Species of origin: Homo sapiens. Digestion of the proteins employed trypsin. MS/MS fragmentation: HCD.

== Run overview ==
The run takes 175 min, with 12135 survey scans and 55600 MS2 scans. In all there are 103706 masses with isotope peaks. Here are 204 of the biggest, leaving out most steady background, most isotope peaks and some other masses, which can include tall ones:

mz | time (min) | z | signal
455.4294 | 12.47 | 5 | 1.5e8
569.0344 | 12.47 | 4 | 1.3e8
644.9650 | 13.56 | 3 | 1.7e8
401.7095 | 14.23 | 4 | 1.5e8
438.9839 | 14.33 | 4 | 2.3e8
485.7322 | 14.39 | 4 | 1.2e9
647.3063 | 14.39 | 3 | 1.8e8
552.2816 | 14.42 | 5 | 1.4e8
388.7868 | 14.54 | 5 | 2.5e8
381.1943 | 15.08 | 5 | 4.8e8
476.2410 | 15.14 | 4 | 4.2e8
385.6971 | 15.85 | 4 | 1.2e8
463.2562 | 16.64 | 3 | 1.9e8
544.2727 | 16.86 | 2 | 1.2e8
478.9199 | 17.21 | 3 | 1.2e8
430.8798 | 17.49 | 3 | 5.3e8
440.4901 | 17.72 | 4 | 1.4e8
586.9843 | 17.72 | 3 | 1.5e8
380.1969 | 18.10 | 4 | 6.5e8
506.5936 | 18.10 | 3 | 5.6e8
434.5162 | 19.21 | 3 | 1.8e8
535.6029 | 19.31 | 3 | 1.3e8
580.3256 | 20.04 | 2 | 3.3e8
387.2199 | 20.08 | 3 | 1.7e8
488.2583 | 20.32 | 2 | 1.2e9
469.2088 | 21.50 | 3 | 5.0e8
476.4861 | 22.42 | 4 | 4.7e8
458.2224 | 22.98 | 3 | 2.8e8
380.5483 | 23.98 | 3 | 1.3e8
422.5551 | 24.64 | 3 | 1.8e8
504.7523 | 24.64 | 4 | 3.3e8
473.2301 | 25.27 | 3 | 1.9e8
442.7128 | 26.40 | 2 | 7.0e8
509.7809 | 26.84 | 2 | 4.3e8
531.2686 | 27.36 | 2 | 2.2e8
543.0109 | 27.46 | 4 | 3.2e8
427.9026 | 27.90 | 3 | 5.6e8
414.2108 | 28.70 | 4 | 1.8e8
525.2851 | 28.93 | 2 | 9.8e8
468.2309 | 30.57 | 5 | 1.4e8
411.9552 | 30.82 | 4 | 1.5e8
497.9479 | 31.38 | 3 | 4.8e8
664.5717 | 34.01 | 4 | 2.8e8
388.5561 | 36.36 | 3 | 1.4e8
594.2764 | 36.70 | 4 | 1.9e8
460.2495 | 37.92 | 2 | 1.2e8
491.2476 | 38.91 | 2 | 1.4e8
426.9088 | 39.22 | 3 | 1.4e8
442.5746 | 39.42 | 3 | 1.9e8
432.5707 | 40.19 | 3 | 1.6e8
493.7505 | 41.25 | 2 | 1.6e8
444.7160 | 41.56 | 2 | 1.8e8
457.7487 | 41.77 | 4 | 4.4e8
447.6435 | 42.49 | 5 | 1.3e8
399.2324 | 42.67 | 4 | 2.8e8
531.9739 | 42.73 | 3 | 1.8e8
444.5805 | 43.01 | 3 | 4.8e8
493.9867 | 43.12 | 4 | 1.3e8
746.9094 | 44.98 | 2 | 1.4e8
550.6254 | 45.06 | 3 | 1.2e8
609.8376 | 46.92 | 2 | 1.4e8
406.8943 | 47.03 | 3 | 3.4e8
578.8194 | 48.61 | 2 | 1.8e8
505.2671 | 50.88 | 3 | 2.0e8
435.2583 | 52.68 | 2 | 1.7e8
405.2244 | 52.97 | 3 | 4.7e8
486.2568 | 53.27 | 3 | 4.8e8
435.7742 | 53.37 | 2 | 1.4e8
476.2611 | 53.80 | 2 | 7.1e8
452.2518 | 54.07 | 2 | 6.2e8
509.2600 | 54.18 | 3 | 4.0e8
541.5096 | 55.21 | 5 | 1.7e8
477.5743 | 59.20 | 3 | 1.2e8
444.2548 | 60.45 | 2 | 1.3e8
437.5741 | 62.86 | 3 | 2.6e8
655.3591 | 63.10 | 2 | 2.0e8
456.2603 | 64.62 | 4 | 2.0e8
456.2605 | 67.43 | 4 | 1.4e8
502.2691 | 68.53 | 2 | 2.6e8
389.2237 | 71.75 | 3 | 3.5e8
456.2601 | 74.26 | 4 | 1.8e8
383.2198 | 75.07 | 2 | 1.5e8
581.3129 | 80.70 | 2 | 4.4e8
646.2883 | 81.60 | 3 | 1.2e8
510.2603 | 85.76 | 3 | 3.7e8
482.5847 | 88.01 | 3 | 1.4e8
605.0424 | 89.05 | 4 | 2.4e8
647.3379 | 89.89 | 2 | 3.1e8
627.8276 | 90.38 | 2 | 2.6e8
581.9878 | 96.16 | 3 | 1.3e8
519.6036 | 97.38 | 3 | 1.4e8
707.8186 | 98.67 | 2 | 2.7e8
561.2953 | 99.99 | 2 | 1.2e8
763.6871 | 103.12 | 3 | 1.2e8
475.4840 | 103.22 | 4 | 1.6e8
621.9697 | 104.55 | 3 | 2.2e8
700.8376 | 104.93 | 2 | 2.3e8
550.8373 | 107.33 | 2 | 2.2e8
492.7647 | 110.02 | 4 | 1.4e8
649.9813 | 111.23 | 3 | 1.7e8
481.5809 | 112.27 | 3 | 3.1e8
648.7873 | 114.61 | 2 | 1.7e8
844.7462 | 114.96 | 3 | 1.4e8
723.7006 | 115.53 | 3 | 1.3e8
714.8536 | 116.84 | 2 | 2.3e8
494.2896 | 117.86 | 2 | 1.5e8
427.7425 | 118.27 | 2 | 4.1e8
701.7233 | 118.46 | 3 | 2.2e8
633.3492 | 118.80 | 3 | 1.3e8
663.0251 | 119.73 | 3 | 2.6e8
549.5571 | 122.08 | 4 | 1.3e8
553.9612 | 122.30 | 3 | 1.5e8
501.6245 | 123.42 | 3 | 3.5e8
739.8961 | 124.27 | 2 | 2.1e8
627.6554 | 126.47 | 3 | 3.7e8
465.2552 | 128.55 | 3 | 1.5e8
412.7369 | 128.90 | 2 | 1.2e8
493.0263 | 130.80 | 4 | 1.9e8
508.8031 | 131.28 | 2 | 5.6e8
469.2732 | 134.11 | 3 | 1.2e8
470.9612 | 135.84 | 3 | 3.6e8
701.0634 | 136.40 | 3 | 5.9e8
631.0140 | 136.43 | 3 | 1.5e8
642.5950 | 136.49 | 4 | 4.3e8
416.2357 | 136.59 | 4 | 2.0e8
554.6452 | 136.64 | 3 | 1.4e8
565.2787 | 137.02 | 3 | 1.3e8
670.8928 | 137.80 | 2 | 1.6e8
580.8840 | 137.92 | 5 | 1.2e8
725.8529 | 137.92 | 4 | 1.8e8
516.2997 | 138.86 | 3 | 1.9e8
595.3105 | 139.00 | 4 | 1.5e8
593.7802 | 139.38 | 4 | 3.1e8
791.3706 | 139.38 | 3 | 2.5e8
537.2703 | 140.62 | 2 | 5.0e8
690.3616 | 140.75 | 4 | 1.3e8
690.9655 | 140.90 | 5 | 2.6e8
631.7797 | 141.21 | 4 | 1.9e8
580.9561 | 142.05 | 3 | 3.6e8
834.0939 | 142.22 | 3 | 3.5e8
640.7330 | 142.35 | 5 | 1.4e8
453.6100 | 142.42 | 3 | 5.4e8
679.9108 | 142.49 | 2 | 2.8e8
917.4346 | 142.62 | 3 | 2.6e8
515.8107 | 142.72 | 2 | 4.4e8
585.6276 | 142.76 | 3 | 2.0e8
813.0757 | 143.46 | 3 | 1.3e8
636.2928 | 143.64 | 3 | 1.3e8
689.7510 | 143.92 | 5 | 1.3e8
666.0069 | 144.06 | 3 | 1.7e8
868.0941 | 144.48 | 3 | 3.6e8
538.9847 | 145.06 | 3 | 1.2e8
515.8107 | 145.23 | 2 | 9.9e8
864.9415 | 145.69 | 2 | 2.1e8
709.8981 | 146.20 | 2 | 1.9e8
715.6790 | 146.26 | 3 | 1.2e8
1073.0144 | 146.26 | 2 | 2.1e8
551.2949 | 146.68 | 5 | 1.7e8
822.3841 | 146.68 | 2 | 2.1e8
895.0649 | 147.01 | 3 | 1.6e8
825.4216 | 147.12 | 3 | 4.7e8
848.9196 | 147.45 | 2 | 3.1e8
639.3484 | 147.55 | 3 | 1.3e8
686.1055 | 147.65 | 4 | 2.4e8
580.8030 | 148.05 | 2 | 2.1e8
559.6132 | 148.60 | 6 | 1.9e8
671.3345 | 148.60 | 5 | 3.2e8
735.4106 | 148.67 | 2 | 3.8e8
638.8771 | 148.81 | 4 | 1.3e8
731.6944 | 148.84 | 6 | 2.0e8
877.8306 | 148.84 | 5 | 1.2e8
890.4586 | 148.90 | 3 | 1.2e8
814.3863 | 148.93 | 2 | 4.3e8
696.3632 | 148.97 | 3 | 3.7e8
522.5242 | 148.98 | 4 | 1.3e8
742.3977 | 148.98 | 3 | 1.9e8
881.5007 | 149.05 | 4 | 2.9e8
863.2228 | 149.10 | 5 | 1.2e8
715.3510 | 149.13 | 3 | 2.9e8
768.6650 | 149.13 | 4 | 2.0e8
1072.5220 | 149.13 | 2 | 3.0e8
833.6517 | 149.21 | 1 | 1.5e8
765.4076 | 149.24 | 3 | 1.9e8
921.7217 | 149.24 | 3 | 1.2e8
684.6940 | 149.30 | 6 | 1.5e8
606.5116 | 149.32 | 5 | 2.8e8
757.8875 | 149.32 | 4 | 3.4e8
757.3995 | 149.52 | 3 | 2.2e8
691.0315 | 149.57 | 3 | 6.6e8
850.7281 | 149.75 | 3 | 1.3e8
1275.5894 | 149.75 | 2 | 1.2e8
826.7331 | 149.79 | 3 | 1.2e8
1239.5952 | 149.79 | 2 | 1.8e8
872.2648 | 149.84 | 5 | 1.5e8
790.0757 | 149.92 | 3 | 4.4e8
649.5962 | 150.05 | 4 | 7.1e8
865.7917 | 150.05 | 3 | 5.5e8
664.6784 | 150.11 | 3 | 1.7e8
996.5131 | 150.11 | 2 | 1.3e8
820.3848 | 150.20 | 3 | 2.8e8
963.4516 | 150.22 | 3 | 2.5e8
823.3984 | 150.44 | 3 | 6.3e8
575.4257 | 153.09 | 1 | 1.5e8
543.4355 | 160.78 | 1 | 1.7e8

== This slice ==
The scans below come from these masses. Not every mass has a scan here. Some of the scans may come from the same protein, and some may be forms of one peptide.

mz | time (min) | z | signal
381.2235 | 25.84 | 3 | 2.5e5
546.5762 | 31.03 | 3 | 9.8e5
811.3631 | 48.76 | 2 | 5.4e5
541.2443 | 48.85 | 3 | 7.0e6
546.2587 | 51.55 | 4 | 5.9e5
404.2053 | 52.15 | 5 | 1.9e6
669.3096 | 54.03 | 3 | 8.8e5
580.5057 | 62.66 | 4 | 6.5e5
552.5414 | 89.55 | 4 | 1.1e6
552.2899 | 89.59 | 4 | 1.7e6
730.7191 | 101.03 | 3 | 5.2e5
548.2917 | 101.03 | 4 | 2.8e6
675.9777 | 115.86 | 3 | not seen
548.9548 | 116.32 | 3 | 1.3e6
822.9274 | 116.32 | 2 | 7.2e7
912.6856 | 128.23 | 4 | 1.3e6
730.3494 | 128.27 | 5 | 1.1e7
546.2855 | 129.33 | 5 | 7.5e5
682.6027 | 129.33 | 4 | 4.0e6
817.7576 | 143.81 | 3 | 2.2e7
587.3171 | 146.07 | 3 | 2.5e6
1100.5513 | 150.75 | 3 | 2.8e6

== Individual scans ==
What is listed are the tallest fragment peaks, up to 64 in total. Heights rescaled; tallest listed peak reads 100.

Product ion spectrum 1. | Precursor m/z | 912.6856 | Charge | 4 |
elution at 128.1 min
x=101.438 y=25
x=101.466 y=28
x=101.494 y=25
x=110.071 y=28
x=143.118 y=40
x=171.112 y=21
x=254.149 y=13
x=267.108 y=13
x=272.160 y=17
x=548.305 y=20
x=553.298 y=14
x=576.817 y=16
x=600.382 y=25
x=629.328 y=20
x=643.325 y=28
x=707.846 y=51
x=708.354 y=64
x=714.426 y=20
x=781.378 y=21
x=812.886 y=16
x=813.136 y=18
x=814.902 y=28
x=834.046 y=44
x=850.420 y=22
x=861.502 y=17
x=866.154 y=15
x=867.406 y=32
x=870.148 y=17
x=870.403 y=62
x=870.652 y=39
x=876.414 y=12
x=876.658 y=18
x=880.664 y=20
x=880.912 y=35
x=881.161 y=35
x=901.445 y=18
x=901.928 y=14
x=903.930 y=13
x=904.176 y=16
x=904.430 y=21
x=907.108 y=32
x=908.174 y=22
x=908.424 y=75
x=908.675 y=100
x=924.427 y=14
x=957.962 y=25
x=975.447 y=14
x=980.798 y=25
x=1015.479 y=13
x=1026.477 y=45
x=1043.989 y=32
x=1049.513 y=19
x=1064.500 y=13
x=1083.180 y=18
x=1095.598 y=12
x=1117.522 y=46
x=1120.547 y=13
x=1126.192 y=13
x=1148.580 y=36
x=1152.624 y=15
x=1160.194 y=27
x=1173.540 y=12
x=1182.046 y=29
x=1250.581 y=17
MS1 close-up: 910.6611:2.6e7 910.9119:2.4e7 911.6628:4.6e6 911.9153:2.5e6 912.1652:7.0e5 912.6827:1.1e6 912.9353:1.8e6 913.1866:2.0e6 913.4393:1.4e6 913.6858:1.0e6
Candidates, best first:
  GLTEGLHGFHVHEFGDNTAGC(cam)TSAGPHFNPLSRK, probability 0.99
Peak identities: 908.675 p-NH3++++ M+1; 908.424 p-NH3++++; 708.354 b13++ M+1; 707.846 b13++; 1117.522 y21++; 1026.477 y28+++; 834.046 y23+++; 143.118 a2+; 1148.580 b11+; 867.406 b16++; 1043.989 y20++; 1182.046 y22++; 110.071 immonium H; 643.325 b12++; 814.902 y15++; 957.962 y18++; 600.382 y5+; 980.798 y27+++; 850.420 y16++; 908.174 p-H2O++++; 171.112 b2+; 781.378 b14++; 548.305 y9++; 714.426 y6+; 1049.513 b10+; 1083.180 y30+++; 1250.581 y23++; 272.160 b3+; 861.502 y7+; 576.817 y10++; 1152.624 y10+; 924.427 b17++; 553.298 b6-H2O+; 254.149 b3-H2O+; 1015.479 y19++; 267.108 internal-HE; 1126.192 y31+++; 1095.598 y9+; 1173.540 y22-NH3++

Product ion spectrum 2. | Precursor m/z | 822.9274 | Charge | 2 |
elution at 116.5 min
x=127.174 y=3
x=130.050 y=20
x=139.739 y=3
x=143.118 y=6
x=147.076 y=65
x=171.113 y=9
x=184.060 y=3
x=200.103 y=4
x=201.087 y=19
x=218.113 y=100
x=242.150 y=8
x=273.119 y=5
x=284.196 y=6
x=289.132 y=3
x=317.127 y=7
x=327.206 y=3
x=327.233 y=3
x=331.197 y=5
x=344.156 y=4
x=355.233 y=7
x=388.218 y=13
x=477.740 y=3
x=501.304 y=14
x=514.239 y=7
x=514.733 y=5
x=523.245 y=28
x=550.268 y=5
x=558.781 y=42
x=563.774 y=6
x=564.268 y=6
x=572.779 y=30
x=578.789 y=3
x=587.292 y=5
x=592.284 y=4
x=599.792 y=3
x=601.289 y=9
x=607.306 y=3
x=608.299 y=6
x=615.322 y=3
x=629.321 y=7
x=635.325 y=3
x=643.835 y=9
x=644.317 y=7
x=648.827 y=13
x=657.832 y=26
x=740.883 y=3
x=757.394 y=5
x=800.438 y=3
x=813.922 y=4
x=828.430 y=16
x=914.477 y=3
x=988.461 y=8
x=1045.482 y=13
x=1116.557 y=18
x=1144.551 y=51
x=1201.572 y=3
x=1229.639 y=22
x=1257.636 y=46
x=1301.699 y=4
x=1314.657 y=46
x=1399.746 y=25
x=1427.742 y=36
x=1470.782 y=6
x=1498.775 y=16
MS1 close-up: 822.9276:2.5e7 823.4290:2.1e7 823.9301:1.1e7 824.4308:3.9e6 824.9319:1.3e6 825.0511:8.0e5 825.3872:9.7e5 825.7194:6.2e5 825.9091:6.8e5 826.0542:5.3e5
Candidates, best first:
  TGNAGSRLAC(cam)GVIGIAQ, probability 0.99
Peak identities: 218.113 y2+; 147.076 y1+; 1144.551 b12+; 1257.636 b13+; 1314.657 b14+; 1427.742 b15+; 572.779 b12++; 523.245 b11++; 657.832 b14++; 1399.746 a15+; 1229.639 a13+; 130.050 y1-NH3+; 201.087 y2-NH3+; 1116.557 a12+; 1498.775 b16+; 828.430 b9+; 501.304 y5+; 648.827 b14-H2O++; 388.218 y4+; 1045.482 b11+; 171.113 internal-IG; 988.461 b10+; 242.150 internal-GIA; 629.321 b13++; 514.239 b11-H2O++; 317.127 internal-C(cam)GV; 355.233 internal-IGIA; 143.118 internal-IG-CO; 564.268 b12-NH3++; 284.196 internal-IGI; 1470.782 a16+; 563.774 b12-H2O++; 273.119 b3+; 514.733 b11-NH3++; 757.394 b8+; 331.197 y3+; 344.156 b4+; 200.103 y2-H2O+; 1301.699 y13+; 813.922 p-H2O++; 740.883 b16-H2O++; 800.438 a9+

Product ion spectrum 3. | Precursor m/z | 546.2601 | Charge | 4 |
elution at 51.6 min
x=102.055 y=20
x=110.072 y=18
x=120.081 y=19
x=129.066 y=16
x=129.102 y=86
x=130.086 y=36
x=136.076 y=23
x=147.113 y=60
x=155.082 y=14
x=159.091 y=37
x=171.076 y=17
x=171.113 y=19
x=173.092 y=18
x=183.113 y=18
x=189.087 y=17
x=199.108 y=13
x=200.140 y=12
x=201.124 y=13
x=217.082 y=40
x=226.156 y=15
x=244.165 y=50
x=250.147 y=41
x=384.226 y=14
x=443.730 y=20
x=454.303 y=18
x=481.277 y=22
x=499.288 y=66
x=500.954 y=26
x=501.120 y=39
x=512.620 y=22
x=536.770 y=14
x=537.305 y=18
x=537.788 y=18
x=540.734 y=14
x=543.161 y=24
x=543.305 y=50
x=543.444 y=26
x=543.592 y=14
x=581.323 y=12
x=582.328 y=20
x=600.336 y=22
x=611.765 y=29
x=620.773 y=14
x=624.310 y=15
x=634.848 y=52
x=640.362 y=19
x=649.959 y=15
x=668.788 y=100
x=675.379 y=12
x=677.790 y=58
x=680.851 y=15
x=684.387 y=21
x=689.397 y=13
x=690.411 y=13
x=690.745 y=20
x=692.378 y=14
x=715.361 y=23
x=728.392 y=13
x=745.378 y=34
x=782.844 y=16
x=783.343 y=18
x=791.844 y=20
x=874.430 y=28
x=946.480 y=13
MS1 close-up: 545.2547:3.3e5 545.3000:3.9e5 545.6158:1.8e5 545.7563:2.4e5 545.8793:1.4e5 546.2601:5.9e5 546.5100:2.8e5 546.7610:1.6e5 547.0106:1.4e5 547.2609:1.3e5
Candidates, best first:
  EAWQSHRTDENIDTPGTPK, probability 0.90
Peak identities: 668.788 b11-H2O++; 129.102 y1-H2O+; 499.288 y5+; 147.113 y1+; 677.790 b11++; 244.165 y2+; 250.147 y5++; 217.082 internal-TD; 159.091 immonium W; 130.086 y1-NH3+; 611.765 b10-H2O++; 715.361 y7+; 481.277 y5-H2O+; 600.336 y6+; 791.844 b13++; 582.328 y6-H2O+; 102.055 a1+; 171.113 internal-TP-CO; 110.072 immonium H; 783.343 b13-H2O++ M+1; 173.092 a2+; 189.087 internal-TD-CO; 782.844 b13-H2O++; 226.156 y2-H2O+; 384.226 y4-H2O+; 155.082 internal-PG; 620.773 b10++; 199.108 internal-TP

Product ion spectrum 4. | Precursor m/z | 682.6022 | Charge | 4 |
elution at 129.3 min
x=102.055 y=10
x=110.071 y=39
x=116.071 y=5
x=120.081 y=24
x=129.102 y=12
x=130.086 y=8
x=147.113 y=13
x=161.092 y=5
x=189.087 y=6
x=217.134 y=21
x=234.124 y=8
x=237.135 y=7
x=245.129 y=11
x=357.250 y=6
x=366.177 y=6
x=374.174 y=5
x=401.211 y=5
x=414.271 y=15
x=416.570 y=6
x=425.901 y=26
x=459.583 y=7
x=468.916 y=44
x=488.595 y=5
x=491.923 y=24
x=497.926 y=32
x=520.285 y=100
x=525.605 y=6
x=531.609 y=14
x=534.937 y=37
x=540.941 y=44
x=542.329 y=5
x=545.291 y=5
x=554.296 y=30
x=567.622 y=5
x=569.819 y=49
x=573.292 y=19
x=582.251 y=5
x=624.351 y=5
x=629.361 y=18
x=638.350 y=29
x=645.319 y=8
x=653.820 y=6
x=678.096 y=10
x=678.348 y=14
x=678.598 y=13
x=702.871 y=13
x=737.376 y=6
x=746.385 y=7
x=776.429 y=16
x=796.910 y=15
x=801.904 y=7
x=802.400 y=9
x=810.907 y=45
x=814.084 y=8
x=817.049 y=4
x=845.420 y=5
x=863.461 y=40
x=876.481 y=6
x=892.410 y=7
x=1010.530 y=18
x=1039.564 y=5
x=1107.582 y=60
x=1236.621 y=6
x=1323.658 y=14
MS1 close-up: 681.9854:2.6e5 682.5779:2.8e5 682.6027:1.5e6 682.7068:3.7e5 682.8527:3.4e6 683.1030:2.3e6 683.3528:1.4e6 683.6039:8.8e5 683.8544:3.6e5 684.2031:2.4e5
Candidates, best first:
  EGRIRGAALDVHESEPFSFSQGPLK, probability 0.99
Peak identities: 520.285 b10++; 1107.582 y10+; 569.819 b11++; 810.907 b15++; 540.941 b15+++; 468.916 b13+++; 863.461 y8+; 110.071 immonium H; 497.926 b14+++; 554.296 y10++; 638.350 b12++; 425.901 b12+++; 120.081 immonium F; 217.134 internal-PF-CO; 573.292 b16+++; 629.361 y6+; 1010.530 y9+; 776.429 y7+; 414.271 y4+; 678.348 p-NH3++++; 1323.658 y12+; 147.113 y1+; 678.598 p-NH3++++ M+1; 702.871 b13++; 129.102 y1-H2O+; 245.129 internal-PF; 678.096 p-H2O++++; 102.055 a1+; 802.400 b15-NH3++; 130.086 y1-NH3+; 801.904 b15-H2O++; 746.385 b14++; 237.135 internal-VH; 653.820 y12-NH3++; 357.250 y3+; 1236.621 y11+; 366.177 internal-VHE; 737.376 b14-H2O++; 542.329 y5+; 545.291 y10-H2O++; 1039.564 b10+

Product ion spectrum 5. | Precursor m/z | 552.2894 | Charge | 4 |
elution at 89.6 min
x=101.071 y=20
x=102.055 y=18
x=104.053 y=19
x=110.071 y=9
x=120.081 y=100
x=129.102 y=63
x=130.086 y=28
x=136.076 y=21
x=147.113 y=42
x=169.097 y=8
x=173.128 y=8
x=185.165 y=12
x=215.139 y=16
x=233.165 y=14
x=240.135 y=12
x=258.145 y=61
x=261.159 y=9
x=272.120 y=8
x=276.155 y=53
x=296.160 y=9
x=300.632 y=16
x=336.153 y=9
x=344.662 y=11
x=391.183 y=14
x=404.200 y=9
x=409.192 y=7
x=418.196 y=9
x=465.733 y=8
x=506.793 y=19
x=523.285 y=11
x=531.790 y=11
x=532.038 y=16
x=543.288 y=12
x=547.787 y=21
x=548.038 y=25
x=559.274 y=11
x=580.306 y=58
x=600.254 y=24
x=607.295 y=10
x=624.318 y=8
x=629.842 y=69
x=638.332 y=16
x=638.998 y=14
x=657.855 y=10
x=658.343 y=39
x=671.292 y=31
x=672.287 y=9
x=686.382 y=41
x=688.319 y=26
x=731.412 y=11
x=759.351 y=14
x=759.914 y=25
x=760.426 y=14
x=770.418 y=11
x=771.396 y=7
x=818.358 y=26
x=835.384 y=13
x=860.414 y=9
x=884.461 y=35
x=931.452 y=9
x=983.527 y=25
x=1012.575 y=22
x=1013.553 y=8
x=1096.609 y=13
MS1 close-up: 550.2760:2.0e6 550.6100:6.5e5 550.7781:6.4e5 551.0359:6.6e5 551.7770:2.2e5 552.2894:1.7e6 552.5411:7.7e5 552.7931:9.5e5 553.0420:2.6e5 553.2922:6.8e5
Candidates, best first:
  QM(ox)RQGAFLVNTARGGLVDEK, probability 0.90
Peak identities: 120.081 immonium F; 629.842 y12++; 129.102 y1-H2O+; 258.145 y2-H2O+; 580.306 y11++; 276.155 y2+; 147.113 y1+; 686.382 y13++; 671.292 b6-NH3+; 130.086 y1-NH3+; 688.319 b6+; 818.358 b7-NH3+; 548.038 p-NH3++++; 759.914 y14++; 600.254 b5-NH3+; 547.787 p-H2O++++; 101.071 a1+; 104.053 immonium M; 102.055 immonium E; 300.632 b5-NH3++; 233.165 internal-FL-CO; 391.183 y3+; 835.384 b7+; 344.662 b6++; 523.285 y10++; 336.153 b6-NH3++; 418.196 b7++; 931.452 b8-NH3+; 261.159 internal-FL; 465.733 b8-H2O++; 272.120 b4-NH3++; 624.318 b6-CH4SO+; 409.192 b7-H2O++

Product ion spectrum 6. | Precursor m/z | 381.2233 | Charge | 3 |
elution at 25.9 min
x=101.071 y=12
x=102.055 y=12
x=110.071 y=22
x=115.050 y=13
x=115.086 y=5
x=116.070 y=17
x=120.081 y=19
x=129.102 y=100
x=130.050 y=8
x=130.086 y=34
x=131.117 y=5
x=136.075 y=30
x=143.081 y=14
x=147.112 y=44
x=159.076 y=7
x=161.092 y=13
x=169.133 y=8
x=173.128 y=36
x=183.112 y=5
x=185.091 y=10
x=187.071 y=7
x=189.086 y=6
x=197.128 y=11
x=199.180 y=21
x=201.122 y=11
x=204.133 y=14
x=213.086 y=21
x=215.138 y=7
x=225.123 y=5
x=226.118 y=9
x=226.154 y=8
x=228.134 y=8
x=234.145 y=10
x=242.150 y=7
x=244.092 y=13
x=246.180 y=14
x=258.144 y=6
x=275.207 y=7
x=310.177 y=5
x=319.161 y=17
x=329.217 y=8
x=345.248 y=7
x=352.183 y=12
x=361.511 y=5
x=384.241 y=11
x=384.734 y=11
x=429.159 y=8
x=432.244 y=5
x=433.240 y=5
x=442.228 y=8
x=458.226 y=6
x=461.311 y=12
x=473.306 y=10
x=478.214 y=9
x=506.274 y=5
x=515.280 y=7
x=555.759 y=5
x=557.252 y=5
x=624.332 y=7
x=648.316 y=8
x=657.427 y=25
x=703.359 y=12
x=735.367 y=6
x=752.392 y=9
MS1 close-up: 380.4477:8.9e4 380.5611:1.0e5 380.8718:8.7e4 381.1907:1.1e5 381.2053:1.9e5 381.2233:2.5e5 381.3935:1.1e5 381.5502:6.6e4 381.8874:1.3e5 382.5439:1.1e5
Candidates, best first: unknown

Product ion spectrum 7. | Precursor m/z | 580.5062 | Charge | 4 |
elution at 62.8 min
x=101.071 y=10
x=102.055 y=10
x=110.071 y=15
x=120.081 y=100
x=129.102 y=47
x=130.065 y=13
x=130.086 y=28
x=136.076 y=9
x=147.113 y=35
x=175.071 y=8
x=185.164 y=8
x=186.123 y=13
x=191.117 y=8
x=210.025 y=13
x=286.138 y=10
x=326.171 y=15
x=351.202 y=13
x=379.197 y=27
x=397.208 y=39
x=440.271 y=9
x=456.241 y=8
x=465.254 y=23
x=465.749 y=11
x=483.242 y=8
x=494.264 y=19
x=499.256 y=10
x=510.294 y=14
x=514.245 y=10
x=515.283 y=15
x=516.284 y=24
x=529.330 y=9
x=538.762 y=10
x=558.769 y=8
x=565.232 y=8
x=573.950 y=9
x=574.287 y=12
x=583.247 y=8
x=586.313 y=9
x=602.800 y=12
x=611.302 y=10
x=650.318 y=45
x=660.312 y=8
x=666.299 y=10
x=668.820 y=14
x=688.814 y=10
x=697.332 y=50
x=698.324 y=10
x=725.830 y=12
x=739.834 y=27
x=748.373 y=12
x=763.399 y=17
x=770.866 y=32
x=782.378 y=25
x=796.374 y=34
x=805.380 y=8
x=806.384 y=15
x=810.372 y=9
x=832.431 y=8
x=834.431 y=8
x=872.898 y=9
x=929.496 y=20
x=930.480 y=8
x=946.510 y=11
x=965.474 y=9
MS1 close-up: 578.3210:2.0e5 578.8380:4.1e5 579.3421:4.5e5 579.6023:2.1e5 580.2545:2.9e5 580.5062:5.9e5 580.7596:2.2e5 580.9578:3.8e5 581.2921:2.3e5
Candidates, best first:
  DSC(cam)SWAAFGDQQATESHHRK selected as M+1, probability 0.90
Peak identities: 120.081 immonium F; 697.332 y12++; 129.102 y1-H2O+; 397.208 y6++; 147.113 y1+; 770.866 y13++; 130.086 y1-NH3+; 806.384 y14++; 110.071 immonium H; 668.820 y11++; 602.800 y10-NH3++; 538.762 y9-NH3++; 514.245 y13+++; 611.302 y10++; 102.055 immonium E; 688.814 y12-NH3++; 101.071 immonium Q; 440.271 y3+; 483.242 y8++; 175.071 a2+; 660.312 y11-NH3++

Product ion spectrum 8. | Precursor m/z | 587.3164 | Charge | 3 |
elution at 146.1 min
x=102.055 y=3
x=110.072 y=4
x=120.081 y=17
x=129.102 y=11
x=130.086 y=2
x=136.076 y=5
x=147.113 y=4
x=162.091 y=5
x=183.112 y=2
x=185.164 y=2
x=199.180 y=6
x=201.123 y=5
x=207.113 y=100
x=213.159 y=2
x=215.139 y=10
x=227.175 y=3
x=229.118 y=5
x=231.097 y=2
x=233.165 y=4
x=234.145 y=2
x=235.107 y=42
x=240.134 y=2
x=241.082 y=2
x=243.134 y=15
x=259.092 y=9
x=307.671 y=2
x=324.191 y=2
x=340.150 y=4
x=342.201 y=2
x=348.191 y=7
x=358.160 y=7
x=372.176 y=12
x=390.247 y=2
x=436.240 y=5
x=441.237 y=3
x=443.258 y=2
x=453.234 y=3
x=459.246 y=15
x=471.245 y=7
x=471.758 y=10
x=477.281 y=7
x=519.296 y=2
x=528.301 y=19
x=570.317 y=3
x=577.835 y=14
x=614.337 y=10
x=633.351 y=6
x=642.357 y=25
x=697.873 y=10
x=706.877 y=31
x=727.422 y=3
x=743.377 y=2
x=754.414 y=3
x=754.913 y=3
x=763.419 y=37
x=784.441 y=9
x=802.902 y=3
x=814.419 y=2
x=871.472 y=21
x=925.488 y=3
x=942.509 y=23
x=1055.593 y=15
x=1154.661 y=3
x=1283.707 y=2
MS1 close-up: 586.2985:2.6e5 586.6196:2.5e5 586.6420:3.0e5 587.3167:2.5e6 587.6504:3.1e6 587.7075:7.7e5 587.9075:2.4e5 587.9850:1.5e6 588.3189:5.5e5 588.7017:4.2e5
Candidates, best first:
  SFLEEVLASGLHSRSK, probability 0.99
Peak identities: 207.113 a2+; 235.107 b2+; 763.419 y14++; 706.877 y13++; 642.357 y12++; 942.509 y9+; 871.472 y8+; 528.301 y10++; 120.081 immonium F; 243.134 internal-LE; 1055.593 y10+; 577.835 y11++; 372.176 internal-LEE; 129.102 y1-H2O+; 215.139 internal-LE-CO; 614.337 y5+; 471.758 y9++; 697.873 y13-H2O++; 784.441 y7+; 259.092 internal-EE; 348.191 b3+; 358.160 internal-EEV; 477.281 y4+; 471.245 internal-LEEV; 633.351 y12-H2O++; 436.240 y8++; 201.123 internal-EV-CO; 229.118 internal-EV; 147.113 y1+; 340.150 internal-EEV-H2O; 110.072 immonium H; 102.055 immonium E; 754.913 y14-NH3++; 1154.661 y11+; 754.414 y14-H2O++; 925.488 y9-NH3+; 727.422 y6+; 185.164 internal-VL-CO; 130.086 y1-NH3+; 213.159 internal-VL; 519.296 y10-H2O++; 241.082 internal-EE-H2O; 234.145 y2+; 390.247 y3+; 231.097 internal-EE-CO; 307.671 y5++; 324.191 internal-EVL-H2O; 1283.707 y12+; 342.201 internal-EVL

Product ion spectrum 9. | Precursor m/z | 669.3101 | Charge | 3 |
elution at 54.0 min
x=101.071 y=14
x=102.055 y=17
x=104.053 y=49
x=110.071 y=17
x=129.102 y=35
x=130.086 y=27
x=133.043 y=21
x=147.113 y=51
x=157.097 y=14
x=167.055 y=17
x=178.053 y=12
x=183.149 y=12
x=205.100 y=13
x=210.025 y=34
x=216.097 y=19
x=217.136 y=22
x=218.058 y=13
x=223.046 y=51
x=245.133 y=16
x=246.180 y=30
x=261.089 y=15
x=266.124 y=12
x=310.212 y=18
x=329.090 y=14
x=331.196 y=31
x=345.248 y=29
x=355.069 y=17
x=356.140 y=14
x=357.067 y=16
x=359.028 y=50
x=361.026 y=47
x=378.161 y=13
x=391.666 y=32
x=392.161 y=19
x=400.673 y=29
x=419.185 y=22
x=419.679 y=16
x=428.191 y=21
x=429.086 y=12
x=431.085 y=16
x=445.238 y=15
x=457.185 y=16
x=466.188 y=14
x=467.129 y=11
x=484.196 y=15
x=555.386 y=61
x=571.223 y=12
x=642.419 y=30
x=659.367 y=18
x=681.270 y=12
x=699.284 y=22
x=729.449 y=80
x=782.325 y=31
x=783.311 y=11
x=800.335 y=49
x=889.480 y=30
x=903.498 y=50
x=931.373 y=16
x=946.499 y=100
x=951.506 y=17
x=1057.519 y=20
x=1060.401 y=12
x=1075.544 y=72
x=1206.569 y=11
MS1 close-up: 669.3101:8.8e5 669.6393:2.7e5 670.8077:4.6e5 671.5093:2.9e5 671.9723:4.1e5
Candidates, best first:
  AM(ox)HQSQTMEGC(cam)SSPIVVK, probability 0.99
Peak identities: 946.499 y9+; 729.449 y7+; 1075.544 y10+; 555.386 y5+; 147.113 y1+; 800.335 b7+; 104.053 immonium M; 129.102 y1-H2O+; 391.666 b7-H2O++; 782.325 b7-H2O+; 246.180 y2+; 889.480 y8+; 642.419 y6+; 400.673 b7++; 345.248 y3+; 130.086 y1-NH3+; 699.284 b6+; 133.043 immonium C(cam); 1057.519 y10-H2O+; 392.161 b7-NH3++; 216.097 internal-QS; 310.212 internal-PIV; 102.055 immonium E; 110.071 immonium H; 457.185 b8-H2O++; 931.373 b8+; 261.089 internal-ME; 484.196 b4+; 445.238 y8++; 466.188 b8++; 101.071 immonium Q; 356.140 b3+; 218.058 internal-GC(cam); 681.270 b6-H2O+; 266.124 internal-HQ; 571.223 b5+; 783.311 b7-NH3+; 1206.569 y11+

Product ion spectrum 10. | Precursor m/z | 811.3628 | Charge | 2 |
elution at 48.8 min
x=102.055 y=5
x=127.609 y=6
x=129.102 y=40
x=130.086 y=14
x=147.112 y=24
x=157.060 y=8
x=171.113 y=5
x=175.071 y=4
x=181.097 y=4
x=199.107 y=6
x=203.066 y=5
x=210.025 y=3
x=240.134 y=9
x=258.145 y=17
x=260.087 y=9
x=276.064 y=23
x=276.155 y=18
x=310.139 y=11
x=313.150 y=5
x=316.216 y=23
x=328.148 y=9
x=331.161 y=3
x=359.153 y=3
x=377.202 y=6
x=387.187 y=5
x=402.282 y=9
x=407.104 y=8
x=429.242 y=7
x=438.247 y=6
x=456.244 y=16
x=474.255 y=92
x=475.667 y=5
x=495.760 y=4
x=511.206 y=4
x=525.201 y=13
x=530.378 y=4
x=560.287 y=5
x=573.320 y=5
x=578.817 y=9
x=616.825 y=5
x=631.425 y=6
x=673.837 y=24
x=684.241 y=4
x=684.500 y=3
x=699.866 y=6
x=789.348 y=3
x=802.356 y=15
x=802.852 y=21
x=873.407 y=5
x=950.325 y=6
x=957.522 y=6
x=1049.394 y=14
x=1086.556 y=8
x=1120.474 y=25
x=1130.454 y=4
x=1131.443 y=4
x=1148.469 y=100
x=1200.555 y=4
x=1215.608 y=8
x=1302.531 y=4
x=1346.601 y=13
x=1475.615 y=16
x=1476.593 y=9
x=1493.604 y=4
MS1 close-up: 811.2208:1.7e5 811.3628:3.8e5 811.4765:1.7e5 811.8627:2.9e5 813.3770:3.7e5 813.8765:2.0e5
Candidates, best first:
  C(cam)DMEEERVVPTEK, probability 0.99
Peak identities: 1148.469 b9+; 474.255 y4+; 129.102 y1-H2O+; 1120.474 a9+; 673.837 y11++; 147.112 y1+; 276.064 b2+; 802.852 p-NH3++; 276.155 y2+; 258.145 y2-H2O+; 1475.615 b12+; 456.244 y4-H2O+; 802.356 p-H2O++; 130.086 y1-NH3+; 1049.394 b8+; 525.201 b8++; 310.139 internal-PTE-H2O; 328.148 internal-PTE; 407.104 b3+; 1215.608 y10+; 957.522 y8+; 199.107 internal-PT; 377.202 y3+; 950.325 b7+; 475.667 b7++; 573.320 y5+; 171.113 internal-PT-CO; 102.055 immonium E; 1131.443 b9-NH3+; 1130.454 b9-H2O+; 181.097 internal-PT-H2O

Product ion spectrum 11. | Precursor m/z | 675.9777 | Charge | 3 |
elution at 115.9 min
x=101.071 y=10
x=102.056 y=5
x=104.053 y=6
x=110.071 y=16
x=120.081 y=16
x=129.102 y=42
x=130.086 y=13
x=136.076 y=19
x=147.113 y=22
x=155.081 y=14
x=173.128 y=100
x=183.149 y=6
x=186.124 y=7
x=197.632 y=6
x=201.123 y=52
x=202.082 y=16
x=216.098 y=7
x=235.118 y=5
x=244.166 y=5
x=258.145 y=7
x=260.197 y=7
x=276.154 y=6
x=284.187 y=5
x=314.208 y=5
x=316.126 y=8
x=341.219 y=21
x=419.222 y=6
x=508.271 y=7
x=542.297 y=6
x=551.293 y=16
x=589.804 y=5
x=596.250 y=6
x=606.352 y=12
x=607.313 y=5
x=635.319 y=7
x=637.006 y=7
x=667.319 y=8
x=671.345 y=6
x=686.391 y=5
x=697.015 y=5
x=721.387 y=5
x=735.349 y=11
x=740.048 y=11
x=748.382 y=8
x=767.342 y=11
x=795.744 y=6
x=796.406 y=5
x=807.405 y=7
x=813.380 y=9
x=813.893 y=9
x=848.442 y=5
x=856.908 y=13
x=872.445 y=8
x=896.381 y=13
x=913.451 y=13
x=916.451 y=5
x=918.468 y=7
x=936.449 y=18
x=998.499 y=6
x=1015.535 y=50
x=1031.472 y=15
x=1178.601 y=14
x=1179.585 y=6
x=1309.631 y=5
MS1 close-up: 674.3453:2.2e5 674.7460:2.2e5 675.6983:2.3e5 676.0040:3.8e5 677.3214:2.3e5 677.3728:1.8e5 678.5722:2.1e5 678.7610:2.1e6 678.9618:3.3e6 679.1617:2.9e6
Candidates, best first:
  KDVVLMDDDVEC(cam)TMVEK, probability 0.90
Peak identities: 129.102 y1-H2O+; 147.113 y1+; 1031.472 b9+; 130.086 y1-NH3+; 896.381 y7+; 767.342 y6+; 258.145 y2-H2O+; 276.154 y2+; 104.053 immonium M; 102.056 immonium E; 686.391 b6+; 607.313 y5+; 916.451 b8+

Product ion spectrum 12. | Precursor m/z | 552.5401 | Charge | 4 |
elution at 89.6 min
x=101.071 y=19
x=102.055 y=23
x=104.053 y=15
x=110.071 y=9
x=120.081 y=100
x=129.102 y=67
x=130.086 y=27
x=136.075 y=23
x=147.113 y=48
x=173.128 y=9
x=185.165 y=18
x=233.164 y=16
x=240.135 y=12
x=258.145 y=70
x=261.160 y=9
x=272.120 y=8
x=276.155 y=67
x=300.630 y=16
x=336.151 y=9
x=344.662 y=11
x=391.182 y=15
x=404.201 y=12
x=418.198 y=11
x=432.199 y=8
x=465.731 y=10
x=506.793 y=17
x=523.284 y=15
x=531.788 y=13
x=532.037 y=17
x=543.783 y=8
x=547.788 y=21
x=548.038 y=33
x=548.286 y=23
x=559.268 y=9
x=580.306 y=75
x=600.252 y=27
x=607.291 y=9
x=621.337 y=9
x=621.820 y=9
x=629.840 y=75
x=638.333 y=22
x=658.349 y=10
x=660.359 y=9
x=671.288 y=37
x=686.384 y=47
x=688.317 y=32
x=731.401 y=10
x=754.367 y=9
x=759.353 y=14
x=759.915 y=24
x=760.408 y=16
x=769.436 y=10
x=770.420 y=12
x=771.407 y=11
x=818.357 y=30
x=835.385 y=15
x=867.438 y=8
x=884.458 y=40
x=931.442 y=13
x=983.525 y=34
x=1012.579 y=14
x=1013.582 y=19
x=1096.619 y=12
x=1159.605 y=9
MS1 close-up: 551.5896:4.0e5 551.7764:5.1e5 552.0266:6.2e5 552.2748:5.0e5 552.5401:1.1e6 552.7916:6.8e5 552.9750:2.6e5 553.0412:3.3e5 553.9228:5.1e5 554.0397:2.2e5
Candidates, best first:
  QM(ox)RQGAFLVNTARGGLVDEK selected as M+1, probability 0.99
Peak identities: 120.081 immonium F; 629.840 y12++; 580.306 y11++; 258.145 y2-H2O+; 276.155 y2+; 129.102 y1-H2O+; 147.113 y1+; 686.384 y13++; 671.288 b6-NH3+; 548.038 p-NH3++++; 688.317 b6+; 818.357 b7-NH3+; 130.086 y1-NH3+; 600.252 b5-NH3+; 759.915 y14++; 102.055 immonium E; 548.286 p-NH3++++ M+1; 547.788 p-H2O++++; 101.071 a1+; 233.164 internal-FL-CO; 300.630 b5-NH3++; 835.385 b7+; 104.053 immonium M; 391.182 y3+; 523.284 y10++; 931.442 b8-NH3+; 418.198 b7++; 344.662 b6++; 465.731 b8-H2O++; 660.359 y6+; 261.160 internal-FL; 1159.605 y11+; 336.151 b6-NH3++; 272.120 b4-NH3++; 432.199 b3+

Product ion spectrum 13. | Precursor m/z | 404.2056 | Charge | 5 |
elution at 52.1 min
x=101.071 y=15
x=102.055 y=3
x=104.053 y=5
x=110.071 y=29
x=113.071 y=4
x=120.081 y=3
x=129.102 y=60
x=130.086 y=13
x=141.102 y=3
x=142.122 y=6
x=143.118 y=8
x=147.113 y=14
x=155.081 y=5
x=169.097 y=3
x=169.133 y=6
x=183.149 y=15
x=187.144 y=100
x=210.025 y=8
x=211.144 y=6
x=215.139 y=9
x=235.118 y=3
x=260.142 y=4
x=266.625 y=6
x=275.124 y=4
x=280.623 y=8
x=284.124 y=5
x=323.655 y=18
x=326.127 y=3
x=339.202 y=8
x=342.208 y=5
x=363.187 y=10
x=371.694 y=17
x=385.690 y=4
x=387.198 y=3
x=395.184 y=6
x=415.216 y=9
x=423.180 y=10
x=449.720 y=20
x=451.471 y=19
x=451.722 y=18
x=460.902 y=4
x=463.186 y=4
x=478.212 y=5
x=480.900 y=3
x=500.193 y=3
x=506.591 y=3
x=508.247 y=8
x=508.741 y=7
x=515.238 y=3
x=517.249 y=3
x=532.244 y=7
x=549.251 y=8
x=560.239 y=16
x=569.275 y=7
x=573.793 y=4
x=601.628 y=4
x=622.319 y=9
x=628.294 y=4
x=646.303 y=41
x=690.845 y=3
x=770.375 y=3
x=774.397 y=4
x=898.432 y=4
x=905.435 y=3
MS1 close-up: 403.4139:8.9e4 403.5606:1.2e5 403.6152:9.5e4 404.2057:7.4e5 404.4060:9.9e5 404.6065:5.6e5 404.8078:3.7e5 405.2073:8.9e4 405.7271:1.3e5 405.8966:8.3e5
Candidates, best first:
  TLPGMHHPIQMKPADSEK, probability 0.99
Peak identities: 187.144 a2+; 129.102 y1-H2O+; 646.303 y6+; 110.071 immonium H; 323.655 y6++; 560.239 internal-PGMHH; 183.149 internal-LP-CO; 101.071 immonium Q; 147.113 y1+; 130.086 y1-NH3+; 363.187 y3+; 423.180 internal-PGMH; 215.139 b2+; 415.216 y11+++; 549.251 y5+; 508.247 y9-H2O++; 339.202 internal-PIQ; 569.275 y15+++; 508.741 y9-NH3++; 211.144 internal-LP; 478.212 y4+; 284.124 internal-PAD; 155.081 internal-PG; 104.053 immonium M; 601.628 y16+++; 573.793 y10++; 275.124 internal-HH; 463.186 internal-GMHH; 260.142 internal-MK; 460.902 y12+++; 774.397 y7+; 628.294 y6-H2O+; 326.127 internal-GMH; 102.055 immonium E; 905.435 y8+; 517.249 y9++; 690.845 y12++; 506.591 y13+++; 141.102 internal-PA-CO; 169.097 internal-PA; 235.118 internal-HP

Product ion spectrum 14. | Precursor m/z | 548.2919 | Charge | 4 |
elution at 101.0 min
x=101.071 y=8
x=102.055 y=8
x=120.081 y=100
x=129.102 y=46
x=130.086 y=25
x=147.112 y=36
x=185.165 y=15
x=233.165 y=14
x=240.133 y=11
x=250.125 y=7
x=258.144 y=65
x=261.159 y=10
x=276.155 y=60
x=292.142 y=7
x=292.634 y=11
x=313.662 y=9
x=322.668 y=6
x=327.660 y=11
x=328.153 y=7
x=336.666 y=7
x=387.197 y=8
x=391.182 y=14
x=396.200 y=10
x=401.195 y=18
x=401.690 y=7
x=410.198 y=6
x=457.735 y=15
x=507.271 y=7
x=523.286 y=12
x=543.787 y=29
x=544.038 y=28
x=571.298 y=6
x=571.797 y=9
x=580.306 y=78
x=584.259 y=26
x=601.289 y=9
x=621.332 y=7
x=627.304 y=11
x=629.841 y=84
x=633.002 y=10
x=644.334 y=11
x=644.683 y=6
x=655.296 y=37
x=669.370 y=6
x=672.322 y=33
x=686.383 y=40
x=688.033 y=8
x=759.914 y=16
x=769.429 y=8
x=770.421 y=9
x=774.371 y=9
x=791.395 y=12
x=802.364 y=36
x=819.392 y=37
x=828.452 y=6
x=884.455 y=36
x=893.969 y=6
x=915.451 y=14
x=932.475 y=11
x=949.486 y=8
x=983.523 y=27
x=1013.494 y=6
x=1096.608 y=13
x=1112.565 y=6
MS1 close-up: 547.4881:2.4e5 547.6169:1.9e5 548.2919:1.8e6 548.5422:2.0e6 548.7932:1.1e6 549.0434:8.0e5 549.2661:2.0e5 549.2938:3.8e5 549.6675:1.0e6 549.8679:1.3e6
Against scan 5, this peptide measures about 15.99 Da lighter. The peaks in common include scan 5's y1+, y2+, y3+, y10++, y11++, y12++, y13++ and y14++. Shifted by that mass, divided by the ion's charge: scan 5's b6+ to 672.322, b6++ to 336.666, b7+ to 819.392, b7++ to 410.198.
Candidates, best first:
  QMRQGAFLVNTARGGLVDEK, probability 0.99
Peak identities: 120.081 immonium F; 629.841 y12++; 580.306 y11++; 258.144 y2-H2O+; 276.155 y2+; 129.102 y1-H2O+; 686.383 y13++; 655.296 b6-NH3+; 819.392 b7+; 802.364 b7-NH3+; 147.112 y1+; 672.322 b6+; 543.787 p-H2O++++; 544.038 p-NH3++++; 584.259 b5-NH3+; 130.086 y1-NH3+; 401.195 b7-H2O++; 759.914 y14++; 457.735 b8-H2O++; 915.451 b8-NH3+; 391.182 y3+; 233.165 internal-FL-CO; 791.395 a7+; 523.286 y10++; 327.660 b6-H2O++; 932.475 b8+; 292.634 b5-NH3++; 261.159 internal-FL; 601.289 b5+; 571.797 y11-NH3++; 102.055 immonium E; 688.033 y19+++; 101.071 a1+; 949.486 b18-NH3++; 507.271 b9-H2O++; 336.666 b6++; 292.142 b5-H2O++; 401.690 b7-NH3++; 328.153 b6-NH3++; 621.332 y12-NH3++; 410.198 b7++; 571.298 y11-H2O++

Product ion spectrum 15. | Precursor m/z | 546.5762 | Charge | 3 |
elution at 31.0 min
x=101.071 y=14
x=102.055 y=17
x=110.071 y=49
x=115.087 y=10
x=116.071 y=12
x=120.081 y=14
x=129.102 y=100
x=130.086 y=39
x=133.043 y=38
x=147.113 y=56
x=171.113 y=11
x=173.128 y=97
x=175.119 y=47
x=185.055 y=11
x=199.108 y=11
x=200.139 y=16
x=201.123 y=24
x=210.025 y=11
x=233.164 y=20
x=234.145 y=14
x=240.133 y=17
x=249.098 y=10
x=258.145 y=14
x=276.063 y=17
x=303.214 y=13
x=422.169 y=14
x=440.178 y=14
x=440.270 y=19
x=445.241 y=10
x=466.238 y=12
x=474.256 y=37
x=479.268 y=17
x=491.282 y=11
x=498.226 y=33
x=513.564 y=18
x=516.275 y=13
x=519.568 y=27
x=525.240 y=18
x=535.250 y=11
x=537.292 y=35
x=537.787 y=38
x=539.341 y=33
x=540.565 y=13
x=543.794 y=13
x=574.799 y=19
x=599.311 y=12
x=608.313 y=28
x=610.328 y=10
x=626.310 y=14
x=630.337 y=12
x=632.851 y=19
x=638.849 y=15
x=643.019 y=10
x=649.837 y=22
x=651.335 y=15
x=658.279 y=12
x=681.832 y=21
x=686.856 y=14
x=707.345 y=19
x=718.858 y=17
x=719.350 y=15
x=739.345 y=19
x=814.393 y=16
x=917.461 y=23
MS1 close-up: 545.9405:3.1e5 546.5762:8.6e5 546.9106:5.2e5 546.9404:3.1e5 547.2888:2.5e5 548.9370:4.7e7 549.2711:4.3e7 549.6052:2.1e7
Against scan 10, this peptide measures about 16.00 Da heavier. The peaks in common include scan 10's b2+, y1+ and y4+. Shifted by that mass, divided by the ion's charge: that scan's y11++ to 681.832.
Candidates, best first:
  C(cam)DM(ox)EEERVVPTEK, probability 0.99
Peak identities: 129.102 y1-H2O+; 147.113 y1+; 130.086 y1-NH3+; 133.043 a1+; 474.256 y4+; 608.313 y10++; 649.837 y11-CH4SO++; 681.832 y11++; 739.345 y12++; 707.345 y12-CH4SO++; 525.240 p-CH4SO+++; 102.055 immonium E; 479.268 y8++; 276.063 b2+; 258.145 y2-H2O+; 540.565 p-H2O+++; 543.794 y9++; 599.311 y10-H2O++

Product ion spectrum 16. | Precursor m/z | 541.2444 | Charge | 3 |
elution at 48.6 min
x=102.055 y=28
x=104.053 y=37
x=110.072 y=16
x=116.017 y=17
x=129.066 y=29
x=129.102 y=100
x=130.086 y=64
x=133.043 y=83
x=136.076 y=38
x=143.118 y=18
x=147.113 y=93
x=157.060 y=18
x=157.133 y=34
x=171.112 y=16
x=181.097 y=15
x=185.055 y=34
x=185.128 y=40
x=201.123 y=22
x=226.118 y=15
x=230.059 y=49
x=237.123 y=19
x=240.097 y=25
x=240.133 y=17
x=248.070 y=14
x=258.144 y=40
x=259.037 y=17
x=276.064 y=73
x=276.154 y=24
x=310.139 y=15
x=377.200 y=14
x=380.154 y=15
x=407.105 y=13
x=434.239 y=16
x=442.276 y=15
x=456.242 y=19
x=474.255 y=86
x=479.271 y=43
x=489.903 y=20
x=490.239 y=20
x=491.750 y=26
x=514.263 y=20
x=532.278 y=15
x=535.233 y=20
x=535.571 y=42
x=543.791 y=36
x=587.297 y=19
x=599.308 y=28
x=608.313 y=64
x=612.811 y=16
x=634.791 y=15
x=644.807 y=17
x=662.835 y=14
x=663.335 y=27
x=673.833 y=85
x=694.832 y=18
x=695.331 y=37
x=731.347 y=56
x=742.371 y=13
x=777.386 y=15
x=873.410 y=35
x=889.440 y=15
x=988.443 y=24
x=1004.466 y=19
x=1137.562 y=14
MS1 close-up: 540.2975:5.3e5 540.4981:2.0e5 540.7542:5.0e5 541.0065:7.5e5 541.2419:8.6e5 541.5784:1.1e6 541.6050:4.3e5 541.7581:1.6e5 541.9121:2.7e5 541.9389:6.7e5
Same neutral mass as scan 10, at another charge and at about the same time. Shared peaks include that scan's b2+, b3+, y1+, y2+, y3+, y4+ and y11++.
Candidates, best first:
  C(cam)DMEEERVVPTEK, probability 0.99
Peak identities: 129.102 y1-H2O+; 147.113 y1+; 474.255 y4+; 673.833 y11++; 133.043 a1+; 276.064 b2+; 130.086 y1-NH3+; 608.313 y10++; 731.347 y12++; 479.271 y8++; 535.571 p-NH3+++; 258.144 y2-H2O+; 104.053 immonium M; 543.791 y9++; 102.055 immonium E; 599.308 y10-H2O++; 276.154 y2+; 514.263 internal-EERV; 456.242 y4-H2O+; 377.200 y3+; 248.070 a2+; 407.105 b3+

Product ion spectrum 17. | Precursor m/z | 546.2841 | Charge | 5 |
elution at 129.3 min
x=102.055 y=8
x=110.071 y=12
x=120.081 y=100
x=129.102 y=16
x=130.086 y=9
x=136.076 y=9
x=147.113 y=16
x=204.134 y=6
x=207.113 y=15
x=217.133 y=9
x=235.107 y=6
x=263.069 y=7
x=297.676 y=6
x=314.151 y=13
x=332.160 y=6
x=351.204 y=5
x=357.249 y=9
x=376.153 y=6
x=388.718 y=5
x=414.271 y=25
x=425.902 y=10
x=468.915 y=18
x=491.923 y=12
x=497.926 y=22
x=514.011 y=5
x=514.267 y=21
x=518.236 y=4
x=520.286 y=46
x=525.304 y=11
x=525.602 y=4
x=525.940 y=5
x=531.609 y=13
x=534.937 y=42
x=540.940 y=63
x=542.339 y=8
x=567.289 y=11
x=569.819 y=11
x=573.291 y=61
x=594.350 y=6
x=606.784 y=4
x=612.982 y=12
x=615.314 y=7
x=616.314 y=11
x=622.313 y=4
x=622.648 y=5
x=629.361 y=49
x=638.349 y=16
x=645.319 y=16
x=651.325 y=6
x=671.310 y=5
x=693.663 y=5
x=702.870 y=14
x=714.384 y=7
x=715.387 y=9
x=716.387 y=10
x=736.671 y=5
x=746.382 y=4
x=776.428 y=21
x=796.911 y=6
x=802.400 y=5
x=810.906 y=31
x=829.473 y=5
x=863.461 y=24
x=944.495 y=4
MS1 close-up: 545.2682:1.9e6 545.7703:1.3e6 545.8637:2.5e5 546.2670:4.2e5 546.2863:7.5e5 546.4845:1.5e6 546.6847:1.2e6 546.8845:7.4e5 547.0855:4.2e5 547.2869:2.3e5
The same neutral mass as scan 4, in a different charge state and at about the same time. Recurring here: scan 4's b15+++, b16+++, y1+, y3+, y4+, y6+, y7+ and y8+.
Candidates, best first:
  EGRIRGAALDVHESEPFSFSQGPLK, probability 0.99
Peak identities: 120.081 immonium F; 540.940 b15+++; 573.291 b16+++; 629.361 y6+; 520.286 b10++; 810.906 b15++; 414.271 y4+; 863.461 y8+; 497.926 b14+++; 776.428 y7+; 468.915 b13+++; 129.102 y1-H2O+; 638.349 b12++; 147.113 y1+; 207.113 internal-FS-CO; 702.870 b13++; 314.151 internal-PFS-H2O; 110.071 immonium H; 525.304 y5-NH3+; 569.819 b11++; 425.902 b12+++; 357.249 y3+; 130.086 y1-NH3+; 102.055 a1+; 297.676 b5-H2O++; 651.325 b18+++; 235.107 internal-FS; 594.350 b5-H2O+; 332.160 internal-PFS; 622.648 b17+++ M+1; 388.718 y7++; 802.400 b15-NH3++; 746.382 b14++; 622.313 b17+++
Likely co-fragmented peptide: M(ox)DLVTYFGK (2+), giving 204.134 y2+; 263.069 b2+; 351.204 y3+; 376.153 b3+; 514.267 y4+; 615.314 y5+; 714.384 y6+

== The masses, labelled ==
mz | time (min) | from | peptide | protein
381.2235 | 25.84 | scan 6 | unlabelled | -
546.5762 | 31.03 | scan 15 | C(cam)DM(ox)EEERVVPTEK | RAB3B
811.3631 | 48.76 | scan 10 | C(cam)DMEEERVVPTEK | RAB3B
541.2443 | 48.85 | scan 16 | C(cam)DMEEERVVPTEK | RAB3B
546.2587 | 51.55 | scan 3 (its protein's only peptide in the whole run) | EAWQSHRTDENIDTPGTPK | AFTPH (rests on one peptide)
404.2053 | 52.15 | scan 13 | TLPGMHHPIQMKPADSEK | CELF2
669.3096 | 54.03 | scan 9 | AM(ox)HQSQTMEGC(cam)SSPIVVK | CELF2
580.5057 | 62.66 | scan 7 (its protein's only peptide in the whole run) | DSC(cam)SWAAFGDQQATESHHRK selected as M+1 | AFTPH (rests on one peptide)
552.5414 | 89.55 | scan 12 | QM(ox)RQGAFLVNTARGGLVDEK selected as M+1 | CTBP1
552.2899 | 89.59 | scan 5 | QM(ox)RQGAFLVNTARGGLVDEK | CTBP1
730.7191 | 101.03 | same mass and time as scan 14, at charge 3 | QMRQGAFLVNTARGGLVDEK | CTBP1
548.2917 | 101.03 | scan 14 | QMRQGAFLVNTARGGLVDEK | CTBP1
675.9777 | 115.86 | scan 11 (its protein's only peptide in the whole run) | KDVVLMDDDVEC(cam)TMVEK | PRKCQ (rests on one peptide)
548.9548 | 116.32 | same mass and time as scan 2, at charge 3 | TGNAGSRLAC(cam)GVIGIAQ | SOD1
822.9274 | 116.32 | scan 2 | TGNAGSRLAC(cam)GVIGIAQ | SOD1
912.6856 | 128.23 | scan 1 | GLTEGLHGFHVHEFGDNTAGC(cam)TSAGPHFNPLSRK | SOD1
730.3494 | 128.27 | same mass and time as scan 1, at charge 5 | GLTEGLHGFHVHEFGDNTAGC(cam)TSAGPHFNPLSRK | SOD1
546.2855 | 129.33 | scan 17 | EGRIRGAALDVHESEPFSFSQGPLK | CTBP1
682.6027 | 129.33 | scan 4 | EGRIRGAALDVHESEPFSFSQGPLK | CTBP1
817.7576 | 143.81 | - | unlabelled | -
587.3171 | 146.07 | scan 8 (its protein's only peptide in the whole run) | SFLEEVLASGLHSRSK | VPS45 (rests on one peptide)
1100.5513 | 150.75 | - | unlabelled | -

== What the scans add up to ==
- Scans 1 and 2: 2 peptides of Superoxide dismutase [Cu-Zn] (SOD1, P00441). These scans cover residues 38-71 and 138-154 of its 154 residues.
- Scans 3 and 7: 2 peptides of Aftiphilin (AFTPH, Q6ULP2). These scans cover residues 581-619 of its 936 residues.
- Scans 4, 5, 12, 14 and 17: 2 peptides of C-terminal-binding protein 1 (CTBP1, Q13363). These scans cover residues 254-273 and 281-305 of its 440 residues.
- Scans 9 and 13: 2 peptides of CUGBP Elav-like family member 2 (CELF2, O95319). These scans cover residues 108-125 and 191-208 of its 508 residues.